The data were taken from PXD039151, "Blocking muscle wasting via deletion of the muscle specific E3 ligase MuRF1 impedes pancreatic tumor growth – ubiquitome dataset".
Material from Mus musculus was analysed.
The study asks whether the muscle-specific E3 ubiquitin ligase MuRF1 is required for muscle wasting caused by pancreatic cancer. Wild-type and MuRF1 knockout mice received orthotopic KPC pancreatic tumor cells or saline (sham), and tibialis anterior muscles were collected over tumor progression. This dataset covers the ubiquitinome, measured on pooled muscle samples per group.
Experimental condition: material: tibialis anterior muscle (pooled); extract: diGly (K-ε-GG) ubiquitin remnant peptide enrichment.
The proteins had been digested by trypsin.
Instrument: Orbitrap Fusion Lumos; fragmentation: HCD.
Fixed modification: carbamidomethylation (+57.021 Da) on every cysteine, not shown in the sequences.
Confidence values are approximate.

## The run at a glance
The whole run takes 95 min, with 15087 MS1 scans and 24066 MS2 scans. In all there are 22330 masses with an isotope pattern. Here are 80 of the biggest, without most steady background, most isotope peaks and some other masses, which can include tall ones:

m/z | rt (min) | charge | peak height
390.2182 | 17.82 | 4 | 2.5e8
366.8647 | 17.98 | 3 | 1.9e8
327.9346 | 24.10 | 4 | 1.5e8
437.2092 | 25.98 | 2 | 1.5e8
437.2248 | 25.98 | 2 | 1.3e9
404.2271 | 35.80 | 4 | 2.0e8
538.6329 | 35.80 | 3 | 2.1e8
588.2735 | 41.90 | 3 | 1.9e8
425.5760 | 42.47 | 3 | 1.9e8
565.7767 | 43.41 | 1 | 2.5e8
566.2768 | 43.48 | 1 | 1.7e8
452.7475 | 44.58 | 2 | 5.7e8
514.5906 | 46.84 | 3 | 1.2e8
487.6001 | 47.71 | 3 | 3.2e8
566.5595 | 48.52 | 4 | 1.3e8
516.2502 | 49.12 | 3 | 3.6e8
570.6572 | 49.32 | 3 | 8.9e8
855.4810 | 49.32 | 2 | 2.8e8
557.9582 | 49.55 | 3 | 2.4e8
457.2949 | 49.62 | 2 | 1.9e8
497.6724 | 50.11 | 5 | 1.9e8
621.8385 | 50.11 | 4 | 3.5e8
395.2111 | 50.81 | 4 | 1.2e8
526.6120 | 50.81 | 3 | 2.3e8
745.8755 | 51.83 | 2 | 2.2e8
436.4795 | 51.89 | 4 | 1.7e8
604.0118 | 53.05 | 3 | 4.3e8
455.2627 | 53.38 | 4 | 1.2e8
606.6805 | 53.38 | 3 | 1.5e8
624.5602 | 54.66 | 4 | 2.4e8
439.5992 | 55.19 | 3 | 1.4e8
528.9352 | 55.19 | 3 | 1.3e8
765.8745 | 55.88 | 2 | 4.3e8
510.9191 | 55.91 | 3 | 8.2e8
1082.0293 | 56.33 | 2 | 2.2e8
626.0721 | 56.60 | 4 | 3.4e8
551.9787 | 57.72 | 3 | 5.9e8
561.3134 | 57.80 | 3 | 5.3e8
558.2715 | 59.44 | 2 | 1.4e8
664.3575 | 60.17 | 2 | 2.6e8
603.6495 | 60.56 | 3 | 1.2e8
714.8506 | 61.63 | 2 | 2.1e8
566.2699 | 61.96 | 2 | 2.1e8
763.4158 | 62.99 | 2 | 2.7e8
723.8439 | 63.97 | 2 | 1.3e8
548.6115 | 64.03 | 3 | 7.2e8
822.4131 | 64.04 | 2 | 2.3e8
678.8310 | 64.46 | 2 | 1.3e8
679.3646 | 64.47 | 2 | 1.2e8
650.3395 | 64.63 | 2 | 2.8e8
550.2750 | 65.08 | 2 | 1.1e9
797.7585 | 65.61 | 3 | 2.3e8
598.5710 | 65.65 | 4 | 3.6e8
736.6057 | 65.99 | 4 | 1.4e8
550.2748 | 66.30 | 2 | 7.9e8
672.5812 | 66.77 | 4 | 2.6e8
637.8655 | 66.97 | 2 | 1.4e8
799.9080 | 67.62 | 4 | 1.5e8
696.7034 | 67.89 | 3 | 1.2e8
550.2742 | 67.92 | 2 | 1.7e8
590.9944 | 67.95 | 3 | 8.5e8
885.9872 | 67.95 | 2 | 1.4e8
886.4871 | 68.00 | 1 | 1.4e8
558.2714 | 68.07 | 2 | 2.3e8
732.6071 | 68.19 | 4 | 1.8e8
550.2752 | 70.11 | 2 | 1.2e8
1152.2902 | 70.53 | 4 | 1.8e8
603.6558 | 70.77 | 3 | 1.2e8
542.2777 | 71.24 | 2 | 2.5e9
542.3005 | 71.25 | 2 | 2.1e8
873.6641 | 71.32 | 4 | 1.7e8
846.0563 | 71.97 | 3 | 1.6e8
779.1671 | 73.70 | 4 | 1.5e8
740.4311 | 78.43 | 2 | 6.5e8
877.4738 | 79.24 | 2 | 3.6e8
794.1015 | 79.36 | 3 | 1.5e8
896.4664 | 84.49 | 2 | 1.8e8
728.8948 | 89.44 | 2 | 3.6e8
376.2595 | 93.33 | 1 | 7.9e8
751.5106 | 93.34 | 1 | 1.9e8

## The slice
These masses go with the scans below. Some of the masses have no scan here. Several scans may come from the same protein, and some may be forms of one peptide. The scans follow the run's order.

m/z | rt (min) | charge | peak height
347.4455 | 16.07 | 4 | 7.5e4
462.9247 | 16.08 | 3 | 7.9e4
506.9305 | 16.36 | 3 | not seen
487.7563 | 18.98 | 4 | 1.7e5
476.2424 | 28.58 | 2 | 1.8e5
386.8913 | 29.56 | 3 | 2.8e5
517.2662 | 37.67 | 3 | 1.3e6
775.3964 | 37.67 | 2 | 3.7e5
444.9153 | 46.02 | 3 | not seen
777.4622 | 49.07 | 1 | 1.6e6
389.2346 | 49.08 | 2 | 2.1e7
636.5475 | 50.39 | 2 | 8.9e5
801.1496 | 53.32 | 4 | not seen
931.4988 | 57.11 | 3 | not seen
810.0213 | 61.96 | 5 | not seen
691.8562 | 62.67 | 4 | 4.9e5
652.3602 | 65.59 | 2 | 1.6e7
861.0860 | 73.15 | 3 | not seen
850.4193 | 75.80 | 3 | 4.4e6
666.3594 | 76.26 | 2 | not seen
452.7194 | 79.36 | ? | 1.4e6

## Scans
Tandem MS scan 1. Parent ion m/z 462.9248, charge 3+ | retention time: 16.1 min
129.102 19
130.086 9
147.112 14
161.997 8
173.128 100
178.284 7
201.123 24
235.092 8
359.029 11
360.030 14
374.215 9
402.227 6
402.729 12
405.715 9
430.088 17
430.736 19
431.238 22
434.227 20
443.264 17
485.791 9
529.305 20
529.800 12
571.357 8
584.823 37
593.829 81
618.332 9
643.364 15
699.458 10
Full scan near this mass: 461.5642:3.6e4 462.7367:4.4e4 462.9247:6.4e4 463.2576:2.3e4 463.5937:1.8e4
ID: TVESAEAKKPAQK
Assignment confidence: 0.99
Other possibilities: none close
Fragment ions: 129.102 y1-H2O; 130.086 y1-NH3; 147.112 y1; 173.128 a2; 201.123 b2; 443.264 y4; 485.791 y9 2+; 529.305 y10 2+; 571.357 y5; 584.823 y11-H2O 2+; 593.829 y11 2+; 643.364 y12 2+; 699.458 y6

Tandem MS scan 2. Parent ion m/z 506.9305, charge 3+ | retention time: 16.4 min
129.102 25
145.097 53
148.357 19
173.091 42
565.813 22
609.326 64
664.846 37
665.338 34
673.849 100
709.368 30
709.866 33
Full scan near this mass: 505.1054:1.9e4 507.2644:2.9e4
ID: TAESVEDK(gg)KAAQK
Assignment confidence: 0.45
Other possibilities: TAESVEDKK(gg)AAQK, 0.40; something else, 0.15
These differ only in where the modification sits.
Fragment ions (top candidate): 129.102 y1-H2O; 145.097 a2; 173.091 b2; 565.813 y9 2+; 609.326 y10 2+; 664.846 y11-H2O 2+; 665.338 y11-NH3 2+; 673.849 y11 2+; 709.368 y12 2+; 709.866 y12 2+ isotope

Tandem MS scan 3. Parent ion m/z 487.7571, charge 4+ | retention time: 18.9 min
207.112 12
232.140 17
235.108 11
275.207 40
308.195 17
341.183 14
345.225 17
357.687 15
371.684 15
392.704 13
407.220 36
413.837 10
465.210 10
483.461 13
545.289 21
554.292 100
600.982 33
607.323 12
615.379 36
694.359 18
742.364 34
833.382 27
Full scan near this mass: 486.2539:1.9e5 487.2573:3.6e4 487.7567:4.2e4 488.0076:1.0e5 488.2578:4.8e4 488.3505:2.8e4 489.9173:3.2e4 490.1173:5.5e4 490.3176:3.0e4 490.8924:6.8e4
ID: FSK(gg)QHVPEEHPKDKK
Assignment confidence: 0.90
Other possibilities: none close
Fragment ions: 207.112 a2; 235.108 b2; 275.207 y2; 308.195 y5 2+; 341.183 internal PKD; 371.684 b5 2+; 545.289 y9-H2O 2+; 554.292 y9 2+; 600.982 y14 3+; 615.379 y5; 742.364 b5

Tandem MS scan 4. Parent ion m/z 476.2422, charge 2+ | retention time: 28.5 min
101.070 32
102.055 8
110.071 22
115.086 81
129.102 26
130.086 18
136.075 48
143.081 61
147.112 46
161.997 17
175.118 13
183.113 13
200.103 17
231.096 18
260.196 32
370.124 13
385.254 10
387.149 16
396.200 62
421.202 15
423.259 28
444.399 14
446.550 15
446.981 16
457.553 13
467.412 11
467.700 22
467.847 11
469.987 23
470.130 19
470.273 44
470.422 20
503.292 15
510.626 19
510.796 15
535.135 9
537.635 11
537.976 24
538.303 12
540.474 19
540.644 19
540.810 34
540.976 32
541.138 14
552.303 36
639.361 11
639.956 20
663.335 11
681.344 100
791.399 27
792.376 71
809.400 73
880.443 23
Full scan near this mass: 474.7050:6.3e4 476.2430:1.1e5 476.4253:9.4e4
ID: AAQEEYIK
Assignment confidence: 0.99
Other possibilities: none close
Fragment ions: 101.070 immonium Q; 102.055 immonium E; 115.086 a2; 129.102 y1-H2O; 130.086 y1-NH3; 136.075 immonium Y; 143.081 b2; 147.112 y1; 200.103 internal AQ; 260.196 y2; 387.149 internal QEE; 396.200 y6-H2O 2+; 423.259 y3; 552.303 y4; 663.335 y5-H2O; 681.344 y5; 791.399 y6-H2O; 792.376 y6-NH3; 809.400 y6; 880.443 y7

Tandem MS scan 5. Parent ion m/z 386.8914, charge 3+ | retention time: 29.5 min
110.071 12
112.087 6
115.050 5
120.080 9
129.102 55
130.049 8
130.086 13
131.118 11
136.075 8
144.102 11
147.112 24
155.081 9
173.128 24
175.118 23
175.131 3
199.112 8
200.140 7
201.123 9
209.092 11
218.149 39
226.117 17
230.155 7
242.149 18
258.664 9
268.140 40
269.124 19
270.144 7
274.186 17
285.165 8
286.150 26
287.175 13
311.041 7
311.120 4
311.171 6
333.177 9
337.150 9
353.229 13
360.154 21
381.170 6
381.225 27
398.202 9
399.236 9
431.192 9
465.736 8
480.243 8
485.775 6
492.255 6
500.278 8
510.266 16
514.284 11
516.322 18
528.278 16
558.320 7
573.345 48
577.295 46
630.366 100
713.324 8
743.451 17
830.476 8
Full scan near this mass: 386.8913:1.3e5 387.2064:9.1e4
ID: IQSSLGGK(gg)VR
Assignment confidence: 0.99
Other possibilities: none close
Fragment ions: 112.087 immonium R-NH3; 175.118 y1; 242.149 b2; 258.664 y3 2+; 274.186 y2; 287.175 y4 2+; 311.171 b3-H2O; 398.202 b4-H2O; 514.284 y9-H2O 2+; 516.322 y3; 573.345 y4; 630.366 y5; 743.451 y6; 830.476 y7
Probable co-eluting peptide: ERIEAQNKPFDAK [z=4] - 147.112 y1; 218.149 y2; 286.150 b2; 333.177 y3; 399.236 b3; 480.243 y4; 528.278 b4; 577.295 y5

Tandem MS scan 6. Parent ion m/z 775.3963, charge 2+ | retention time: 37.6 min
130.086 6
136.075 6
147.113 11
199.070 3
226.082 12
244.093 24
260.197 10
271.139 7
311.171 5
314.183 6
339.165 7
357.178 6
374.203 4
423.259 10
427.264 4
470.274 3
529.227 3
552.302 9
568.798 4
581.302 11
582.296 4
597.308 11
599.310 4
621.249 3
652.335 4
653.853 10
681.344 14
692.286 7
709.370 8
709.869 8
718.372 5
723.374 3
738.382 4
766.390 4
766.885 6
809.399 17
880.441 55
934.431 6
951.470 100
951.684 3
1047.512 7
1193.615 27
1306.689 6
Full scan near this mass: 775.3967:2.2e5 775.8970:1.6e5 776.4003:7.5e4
Against scan 4, the neutral mass is about 598.31 Da heavier. The peaks in common include that scan's y1, y2, y3, y4, y5, y6 and y7.
ID: ENLK(gg)AAQEEYIK
Assignment confidence: 0.99
Other possibilities: none close
Fragment ions: 130.086 y1-NH3; 136.075 immonium Y; 147.113 y1; 226.082 b2-H2O; 244.093 b2; 260.197 y2; 271.139 internal AAQ; 314.183 internal K(gg)A; 339.165 b3-H2O; 357.178 b3; 423.259 y3; 427.264 internal LK(gg)A; 470.274 internal NLK(gg); 552.302 y4; 581.302 b4-H2O; 597.308 y9 2+; 599.310 b4; 652.335 b5-H2O; 653.853 y10 2+; 681.344 y5; 723.374 b6-H2O; 766.390 prec-H2O 2+; 766.885 prec-NH3 2+; 809.399 y6; 880.441 y7; 951.470 y8; 1193.615 y9; 1306.689 y10

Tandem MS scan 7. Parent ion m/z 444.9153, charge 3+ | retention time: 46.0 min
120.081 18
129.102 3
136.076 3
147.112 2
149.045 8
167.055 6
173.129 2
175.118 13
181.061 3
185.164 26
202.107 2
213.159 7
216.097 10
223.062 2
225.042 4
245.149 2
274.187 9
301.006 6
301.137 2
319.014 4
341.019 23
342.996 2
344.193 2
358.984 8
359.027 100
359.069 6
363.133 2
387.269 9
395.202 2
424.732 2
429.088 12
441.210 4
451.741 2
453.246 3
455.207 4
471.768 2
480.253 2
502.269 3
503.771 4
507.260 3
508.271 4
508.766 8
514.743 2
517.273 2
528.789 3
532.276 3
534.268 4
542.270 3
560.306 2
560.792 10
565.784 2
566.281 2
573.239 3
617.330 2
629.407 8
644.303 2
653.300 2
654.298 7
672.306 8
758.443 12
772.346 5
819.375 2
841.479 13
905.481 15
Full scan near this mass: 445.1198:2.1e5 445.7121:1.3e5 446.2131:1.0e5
ID: VLSQM(ox)EK(gg)IVR
Assignment confidence: 0.99
Other possibilities: none close
Fragment ions: 175.118 y1; 185.164 a2; 213.159 b2; 274.187 y2; 363.133 internal SQM(ox); 387.269 y3; 453.246 y6 2+; 508.271 y7-H2O 2+; 508.766 y7-NH3 2+; 517.273 y7 2+; 528.789 y8-CH4SO 2+; 560.792 y8 2+; 617.330 y9 2+; 629.407 y4; 758.443 y5; 905.481 y6

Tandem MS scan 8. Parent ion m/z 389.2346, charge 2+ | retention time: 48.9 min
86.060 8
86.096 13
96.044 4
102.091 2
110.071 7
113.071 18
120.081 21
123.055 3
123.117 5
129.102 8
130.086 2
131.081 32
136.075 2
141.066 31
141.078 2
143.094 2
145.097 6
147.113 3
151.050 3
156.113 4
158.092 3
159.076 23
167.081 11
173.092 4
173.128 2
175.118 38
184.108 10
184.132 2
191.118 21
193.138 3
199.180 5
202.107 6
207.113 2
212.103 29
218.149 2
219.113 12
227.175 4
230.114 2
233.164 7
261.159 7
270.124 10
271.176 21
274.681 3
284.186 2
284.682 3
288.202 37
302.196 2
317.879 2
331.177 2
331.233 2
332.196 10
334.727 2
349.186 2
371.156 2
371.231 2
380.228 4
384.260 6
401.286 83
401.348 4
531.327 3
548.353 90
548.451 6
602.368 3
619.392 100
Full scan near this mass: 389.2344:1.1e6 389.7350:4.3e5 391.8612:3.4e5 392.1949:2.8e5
ID: GTAFIIR
Assignment confidence: 0.99
Other possibilities: none close
Fragment ions: 86.096 immonium L/I; 120.081 immonium F; 131.081 a2; 141.066 b2-H2O; 145.097 internal TA-CO; 158.092 y1-NH3; 159.076 b2; 173.092 internal TA; 175.118 y1; 191.118 internal AF-CO; 199.180 internal II-CO; 212.103 b3-H2O; 219.113 internal AF; 227.175 internal II; 230.114 b3; 233.164 internal FI-CO; 261.159 internal FI; 271.176 y2-NH3; 274.681 y4 2+; 288.202 y2; 332.196 internal AFI; 380.228 prec-H2O 2+; 384.260 y3-NH3; 401.286 y3; 531.327 y4-NH3; 548.353 y4; 602.368 y5-NH3; 619.392 y5

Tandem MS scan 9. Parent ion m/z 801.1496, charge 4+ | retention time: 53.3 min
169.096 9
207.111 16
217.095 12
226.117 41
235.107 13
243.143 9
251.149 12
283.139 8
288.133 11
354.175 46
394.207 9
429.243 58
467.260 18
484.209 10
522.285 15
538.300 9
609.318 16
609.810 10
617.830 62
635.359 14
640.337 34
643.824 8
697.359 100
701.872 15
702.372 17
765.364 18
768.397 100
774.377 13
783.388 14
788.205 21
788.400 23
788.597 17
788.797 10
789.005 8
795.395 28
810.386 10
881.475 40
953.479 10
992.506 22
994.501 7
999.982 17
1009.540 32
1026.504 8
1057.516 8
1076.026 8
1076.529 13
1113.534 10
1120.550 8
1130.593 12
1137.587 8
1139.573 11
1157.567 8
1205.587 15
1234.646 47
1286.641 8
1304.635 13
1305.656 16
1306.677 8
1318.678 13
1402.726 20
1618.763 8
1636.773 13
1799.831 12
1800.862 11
ID: FSASSTVSSHITVSSSAYPAPQQLAGPNPGQK
Assignment confidence: 0.90
Other possibilities: none close
Fragment ions: 169.096 internal PA; 207.111 a2; 217.095 b2-H2O; 226.117 internal PQ; 235.107 b2; 251.149 internal HI; 283.139 internal PGQ; 288.133 b3-H2O; 354.175 internal PQQ; 394.207 internal PAPQ; 429.243 y4; 467.260 internal PQQL; 609.318 y12-NH3 2+; 617.830 y12 2+; 640.337 y6; 643.824 b13-H2O 2+; 697.359 y7; 701.872 y14 2+; 702.372 y14 2+ isotope; 768.397 y8; 774.377 b16-H2O 2+; 881.475 y9; 992.506 y10-NH3; 1009.540 y10; 1137.587 y11; 1205.587 b12; 1234.646 y12; 1286.641 b13-H2O; 1304.635 b13; 1402.726 y14; 1618.763 b17-H2O; 1636.773 b17; 1799.831 b18

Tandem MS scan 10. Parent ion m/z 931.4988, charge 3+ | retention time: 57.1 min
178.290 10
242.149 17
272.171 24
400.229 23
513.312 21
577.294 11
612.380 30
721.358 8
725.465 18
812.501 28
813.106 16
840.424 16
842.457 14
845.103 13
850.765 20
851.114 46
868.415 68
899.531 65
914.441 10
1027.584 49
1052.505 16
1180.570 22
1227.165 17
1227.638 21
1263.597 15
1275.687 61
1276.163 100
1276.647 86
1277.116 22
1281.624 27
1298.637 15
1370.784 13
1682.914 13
ID: LQPPGPEVSGFPSQTK(gg)QSSIVIQPR selected as M+1
Assignment confidence: 0.98
Other possibilities: none close
Fragment ions: 242.149 b2; 272.171 y2; 400.229 y3; 513.312 y4; 577.294 internal PPGPEV; 612.380 y5; 725.465 y6; 812.501 y7; 899.531 y8; 1027.584 y9; 1370.784 y11; 1682.914 y14

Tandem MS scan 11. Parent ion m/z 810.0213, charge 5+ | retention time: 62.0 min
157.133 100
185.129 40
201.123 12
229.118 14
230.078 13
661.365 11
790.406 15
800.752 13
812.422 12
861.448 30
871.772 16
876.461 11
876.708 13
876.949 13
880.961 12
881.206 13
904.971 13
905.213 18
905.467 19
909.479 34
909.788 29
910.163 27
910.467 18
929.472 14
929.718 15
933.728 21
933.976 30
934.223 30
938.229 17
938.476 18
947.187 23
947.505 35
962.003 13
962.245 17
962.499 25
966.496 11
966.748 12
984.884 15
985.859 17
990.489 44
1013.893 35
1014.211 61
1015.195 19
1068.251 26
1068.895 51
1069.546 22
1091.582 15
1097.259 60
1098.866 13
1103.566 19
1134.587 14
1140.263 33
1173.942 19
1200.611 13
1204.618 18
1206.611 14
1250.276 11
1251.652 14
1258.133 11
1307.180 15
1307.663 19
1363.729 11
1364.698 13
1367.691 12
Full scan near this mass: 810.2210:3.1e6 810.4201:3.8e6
ID: no peptide assigned

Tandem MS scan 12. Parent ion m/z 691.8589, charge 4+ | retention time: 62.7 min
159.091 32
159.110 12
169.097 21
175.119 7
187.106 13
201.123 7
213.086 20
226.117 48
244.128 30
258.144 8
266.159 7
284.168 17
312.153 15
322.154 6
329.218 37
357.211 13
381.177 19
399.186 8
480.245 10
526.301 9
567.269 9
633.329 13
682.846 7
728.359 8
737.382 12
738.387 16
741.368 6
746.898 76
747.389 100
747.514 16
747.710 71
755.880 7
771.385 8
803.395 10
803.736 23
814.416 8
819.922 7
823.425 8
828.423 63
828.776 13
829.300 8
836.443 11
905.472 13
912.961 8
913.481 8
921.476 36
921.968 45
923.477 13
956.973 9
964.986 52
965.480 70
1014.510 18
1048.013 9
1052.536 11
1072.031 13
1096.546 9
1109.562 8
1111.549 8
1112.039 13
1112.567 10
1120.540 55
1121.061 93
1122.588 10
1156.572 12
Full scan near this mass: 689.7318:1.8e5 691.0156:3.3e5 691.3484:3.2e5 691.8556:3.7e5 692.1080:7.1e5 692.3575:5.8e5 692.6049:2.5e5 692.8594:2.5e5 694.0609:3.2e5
ID: VSGLPAPDVSWYLNGRPVQSDELHK
Assignment confidence: 0.99
Other possibilities: none close
Fragment ions: 159.091 immonium W; 159.110 a2; 169.097 b2-H2O; 187.106 b2; 213.086 internal PD; 226.117 b3-H2O; 244.128 b3; 258.144 internal SGL; 266.159 y2-H2O; 284.168 y2; 312.153 internal PDV; 329.218 a4; 357.211 b4; 381.177 internal PAPD; 399.186 internal PDVS; 480.245 internal PAPDV; 526.301 y4; 633.329 y11 2+; 728.359 y6; 737.382 b8; 738.387 y13-NH3 2+; 746.898 y13 2+; 747.389 y19 3+; 803.395 y21 3+; 803.736 y21 3+ isotope; 819.922 y14-NH3 2+; 828.423 y14 2+; 836.443 b9; 905.472 b17 2+; 912.961 y15-NH3 2+; 921.476 y15 2+; 923.477 b10; 964.986 y16 2+; 965.480 y16 2+ isotope; 1014.510 y17 2+; 1052.536 y9; 1072.031 y18 2+; 1109.562 b11; 1111.549 b21-NH3 2+; 1112.039 y19-NH3 2+; 1120.540 y19 2+

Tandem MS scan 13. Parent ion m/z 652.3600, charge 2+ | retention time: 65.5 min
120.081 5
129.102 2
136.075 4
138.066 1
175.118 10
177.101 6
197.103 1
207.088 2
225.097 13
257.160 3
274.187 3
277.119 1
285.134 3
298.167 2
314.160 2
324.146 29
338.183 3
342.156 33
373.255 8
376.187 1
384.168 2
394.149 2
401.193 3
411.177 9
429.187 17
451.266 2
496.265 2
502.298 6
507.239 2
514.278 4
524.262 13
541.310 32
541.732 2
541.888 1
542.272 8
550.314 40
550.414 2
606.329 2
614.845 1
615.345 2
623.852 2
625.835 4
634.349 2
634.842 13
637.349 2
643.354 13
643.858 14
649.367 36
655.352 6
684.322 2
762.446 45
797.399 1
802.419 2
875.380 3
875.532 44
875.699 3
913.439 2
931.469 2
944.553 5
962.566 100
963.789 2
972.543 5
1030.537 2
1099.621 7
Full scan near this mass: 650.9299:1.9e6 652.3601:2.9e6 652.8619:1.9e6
ID: GFHSLIFEVVR
Assignment confidence: 0.99
Other possibilities: none close
Fragment ions: 120.081 immonium F; 175.118 y1; 177.101 a2; 197.103 internal HS-CO; 207.088 internal HS-H2O; 225.097 internal HS; 257.160 y2-NH3; 274.187 y2; 277.119 internal FE; 285.134 internal FH; 314.160 a3; 324.146 b3-H2O; 338.183 internal HSL; 342.156 b3; 373.255 y3; 376.187 internal FEV; 401.193 a4; 411.177 b4-H2O; 429.187 b4; 451.266 internal HSLI; 502.298 y4; 514.278 a5; 524.262 b5-H2O; 541.310 y9-H2O 2+; 542.272 b5; 550.314 y9 2+; 614.845 y10-H2O 2+; 615.345 y10-NH3 2+; 623.852 y10 2+; 637.349 b6-H2O; 643.354 prec-H2O 2+; 643.858 prec-H2O 2+ isotope; 649.367 y5; 655.352 b6; 762.446 y6; 802.419 b7; 875.532 y7; 931.469 b8; 944.553 y8-H2O; 962.566 y8; 1030.537 b9; 1099.621 y9

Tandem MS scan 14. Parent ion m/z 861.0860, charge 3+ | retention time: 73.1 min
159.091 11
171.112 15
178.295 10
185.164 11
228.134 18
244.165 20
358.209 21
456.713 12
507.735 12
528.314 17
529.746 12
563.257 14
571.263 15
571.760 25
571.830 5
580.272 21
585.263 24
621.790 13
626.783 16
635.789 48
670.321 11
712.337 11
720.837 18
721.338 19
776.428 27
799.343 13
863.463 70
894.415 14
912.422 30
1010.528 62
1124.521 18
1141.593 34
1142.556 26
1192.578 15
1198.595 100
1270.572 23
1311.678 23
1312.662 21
ID: TPGTW(diox)SHITEQIGMFSFTGLNPK
Assignment confidence: 0.80
Other possibilities: something else, 0.20
Fragment ions: 159.091 immonium W; 171.112 a2; 228.134 a3; 244.165 y2; 358.209 y3; 456.713 b8 2+; 528.314 y5; 571.760 b10 2+; 626.783 b11-H2O 2+; 635.789 b11 2+; 720.837 b13 2+; 721.338 b13 2+ isotope; 776.428 y7; 799.343 b7; 863.463 y8; 894.415 b8-H2O; 912.422 b8; 1010.528 y9; 1198.595 y11; 1270.572 b11; 1311.678 y12

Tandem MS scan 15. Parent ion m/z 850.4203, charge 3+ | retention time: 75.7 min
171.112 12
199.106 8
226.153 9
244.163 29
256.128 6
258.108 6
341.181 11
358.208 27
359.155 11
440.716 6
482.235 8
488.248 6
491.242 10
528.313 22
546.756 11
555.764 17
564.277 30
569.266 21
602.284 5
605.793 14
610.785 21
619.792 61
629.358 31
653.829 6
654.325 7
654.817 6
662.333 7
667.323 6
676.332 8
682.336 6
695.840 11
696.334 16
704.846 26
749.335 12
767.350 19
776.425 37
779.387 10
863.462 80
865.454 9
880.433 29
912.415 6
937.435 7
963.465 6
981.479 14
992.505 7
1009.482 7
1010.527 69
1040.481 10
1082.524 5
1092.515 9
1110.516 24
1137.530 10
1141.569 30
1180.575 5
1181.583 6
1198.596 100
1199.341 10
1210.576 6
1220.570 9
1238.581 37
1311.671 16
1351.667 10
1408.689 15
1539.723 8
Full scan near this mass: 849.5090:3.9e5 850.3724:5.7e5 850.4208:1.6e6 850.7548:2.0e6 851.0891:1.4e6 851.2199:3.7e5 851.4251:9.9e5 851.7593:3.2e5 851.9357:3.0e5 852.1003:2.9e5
ID: TPGTWSHITEQIGMFSFTGLNPK
Assignment confidence: 0.99
Other possibilities: none close
Fragment ions: 171.112 a2; 199.106 b2; 226.153 y2-H2O; 244.163 y2; 256.128 b3; 258.108 internal EQ; 341.181 y3-NH3; 358.208 y3; 359.155 internal TEQ; 440.716 b8 2+; 482.235 b9-H2O 2+; 491.242 b9 2+; 528.313 y5; 546.756 b10-H2O 2+; 555.764 b10 2+; 610.785 b11-H2O 2+; 619.792 b11 2+; 629.358 y6; 667.323 b12-H2O 2+; 676.332 b12 2+; 695.840 b13-H2O 2+; 696.334 b13-NH3 2+; 704.846 b13 2+; 749.335 b7-H2O; 767.350 b7; 776.425 y7; 863.462 y8; 880.433 b8; 963.465 b9-H2O; 981.479 b9; 992.505 y9-H2O; 1010.527 y9; 1082.524 a10; 1092.515 b10-H2O; 1110.516 b10; 1141.569 y10; 1180.575 y11-H2O; 1181.583 y11-NH3; 1198.596 y11; 1210.576 a11; 1220.570 b11-H2O; 1238.581 b11; 1311.671 y12; 1351.667 b12; 1408.689 b13; 1539.723 b14

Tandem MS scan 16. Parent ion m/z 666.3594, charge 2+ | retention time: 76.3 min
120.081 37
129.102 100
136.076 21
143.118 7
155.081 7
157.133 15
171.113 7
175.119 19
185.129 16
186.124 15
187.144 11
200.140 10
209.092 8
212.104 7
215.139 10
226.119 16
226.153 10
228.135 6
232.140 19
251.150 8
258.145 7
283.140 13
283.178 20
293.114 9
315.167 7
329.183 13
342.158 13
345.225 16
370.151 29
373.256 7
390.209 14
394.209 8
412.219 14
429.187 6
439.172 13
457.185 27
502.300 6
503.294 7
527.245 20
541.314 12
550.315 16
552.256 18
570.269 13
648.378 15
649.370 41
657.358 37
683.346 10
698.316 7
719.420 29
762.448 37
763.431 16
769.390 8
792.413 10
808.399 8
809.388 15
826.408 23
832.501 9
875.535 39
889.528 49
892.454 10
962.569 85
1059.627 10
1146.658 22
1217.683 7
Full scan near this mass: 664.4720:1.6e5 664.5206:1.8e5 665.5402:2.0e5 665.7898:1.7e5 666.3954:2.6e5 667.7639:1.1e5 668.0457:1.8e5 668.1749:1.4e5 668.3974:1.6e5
Relative to scan 13, this peptide measures about 28.00 Da heavier. Shared peaks include that scan's y1, y3, y4, y5, y6, y7, y8 and y9 2+. Moved by the same mass: that scan's b3 to 370.151, b4 to 457.185, b5 to 570.269, b6 to 683.346.
ID: (fo)-GFHSLIFEVVR
Assignment confidence: 0.85
Other possibilities: something else, 0.15
Fragment ions: 120.081 immonium F; 175.119 y1; 342.158 a3; 370.151 b3; 373.256 y3; 429.187 a4; 439.172 b4-H2O; 457.185 b4; 502.300 y4; 541.314 y9-H2O 2+; 550.315 y9 2+; 552.256 b5-H2O; 570.269 b5; 649.370 y5; 657.358 prec-H2O 2+; 683.346 b6; 762.448 y6; 875.535 y7; 962.569 y8

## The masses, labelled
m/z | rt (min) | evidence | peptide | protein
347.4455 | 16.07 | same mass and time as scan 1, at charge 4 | TVESAEAKKPAQK | Ttn
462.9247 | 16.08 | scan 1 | TVESAEAKKPAQK | Ttn
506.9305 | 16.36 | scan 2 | TAESVEDK(gg)KAAQK (site uncertain) | Ttn
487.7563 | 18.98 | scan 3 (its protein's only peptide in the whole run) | FSK(gg)QHVPEEHPKDKK | Unc45b (rests on one peptide)
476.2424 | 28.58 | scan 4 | AAQEEYIK | Aldoa
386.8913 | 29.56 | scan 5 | IQSSLGGK(gg)VR | Acsl1
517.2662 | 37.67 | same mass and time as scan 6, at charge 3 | ENLK(gg)AAQEEYIK | Aldoa
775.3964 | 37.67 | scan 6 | ENLK(gg)AAQEEYIK | Aldoa
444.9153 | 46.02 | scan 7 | VLSQM(ox)EK(gg)IVR | Got1
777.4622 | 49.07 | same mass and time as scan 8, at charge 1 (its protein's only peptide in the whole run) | GTAFIIR | Igf2r (rests on one peptide)
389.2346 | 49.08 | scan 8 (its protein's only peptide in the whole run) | GTAFIIR | Igf2r (rests on one peptide)
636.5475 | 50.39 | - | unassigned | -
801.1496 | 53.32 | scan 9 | FSASSTVSSHITVSSSAYPAPQQLAGPNPGQK | Myot
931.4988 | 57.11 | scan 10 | LQPPGPEVSGFPSQTK(gg)QSSIVIQPR selected as M+1 | Myot
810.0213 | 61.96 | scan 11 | unassigned | -
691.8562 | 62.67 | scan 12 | VSGLPAPDVSWYLNGRPVQSDELHK | Myot
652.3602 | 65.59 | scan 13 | GFHSLIFEVVR | Myot
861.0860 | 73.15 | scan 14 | TPGTW(diox)SHITEQIGMFSFTGLNPK (uncertain) | Got1, if the peptide is right
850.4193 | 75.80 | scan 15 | TPGTWSHITEQIGMFSFTGLNPK | Got1
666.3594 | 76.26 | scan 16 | (fo)-GFHSLIFEVVR | Myot
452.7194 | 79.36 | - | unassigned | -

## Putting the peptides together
- Scans 1 and 2: 2 peptides of Titin (Ttn, A0A5K1VVQ9). These scans cover residues 34758-34783 of its 35390 residues.
- Scans 4 and 6: 2 peptides of Fructose-bisphosphate aldolase A (Aldoa, P05064). These scans cover residues 319-330 of its 364 residues.
- Scans 7 and 15: 2 peptides of Aspartate aminotransferase, cytoplasmic (Got1, P05201). These scans cover residues 284-293 and 347-369 of its 413 residues. Scan 14 may belong here too.
- Scans 9, 10, 12, 13 and 16: 4 peptides of Myotilin (Myot, Q9JIF9). These scans cover residues 21-45, 52-83, 271-295 and 302-312 of its 496 residues.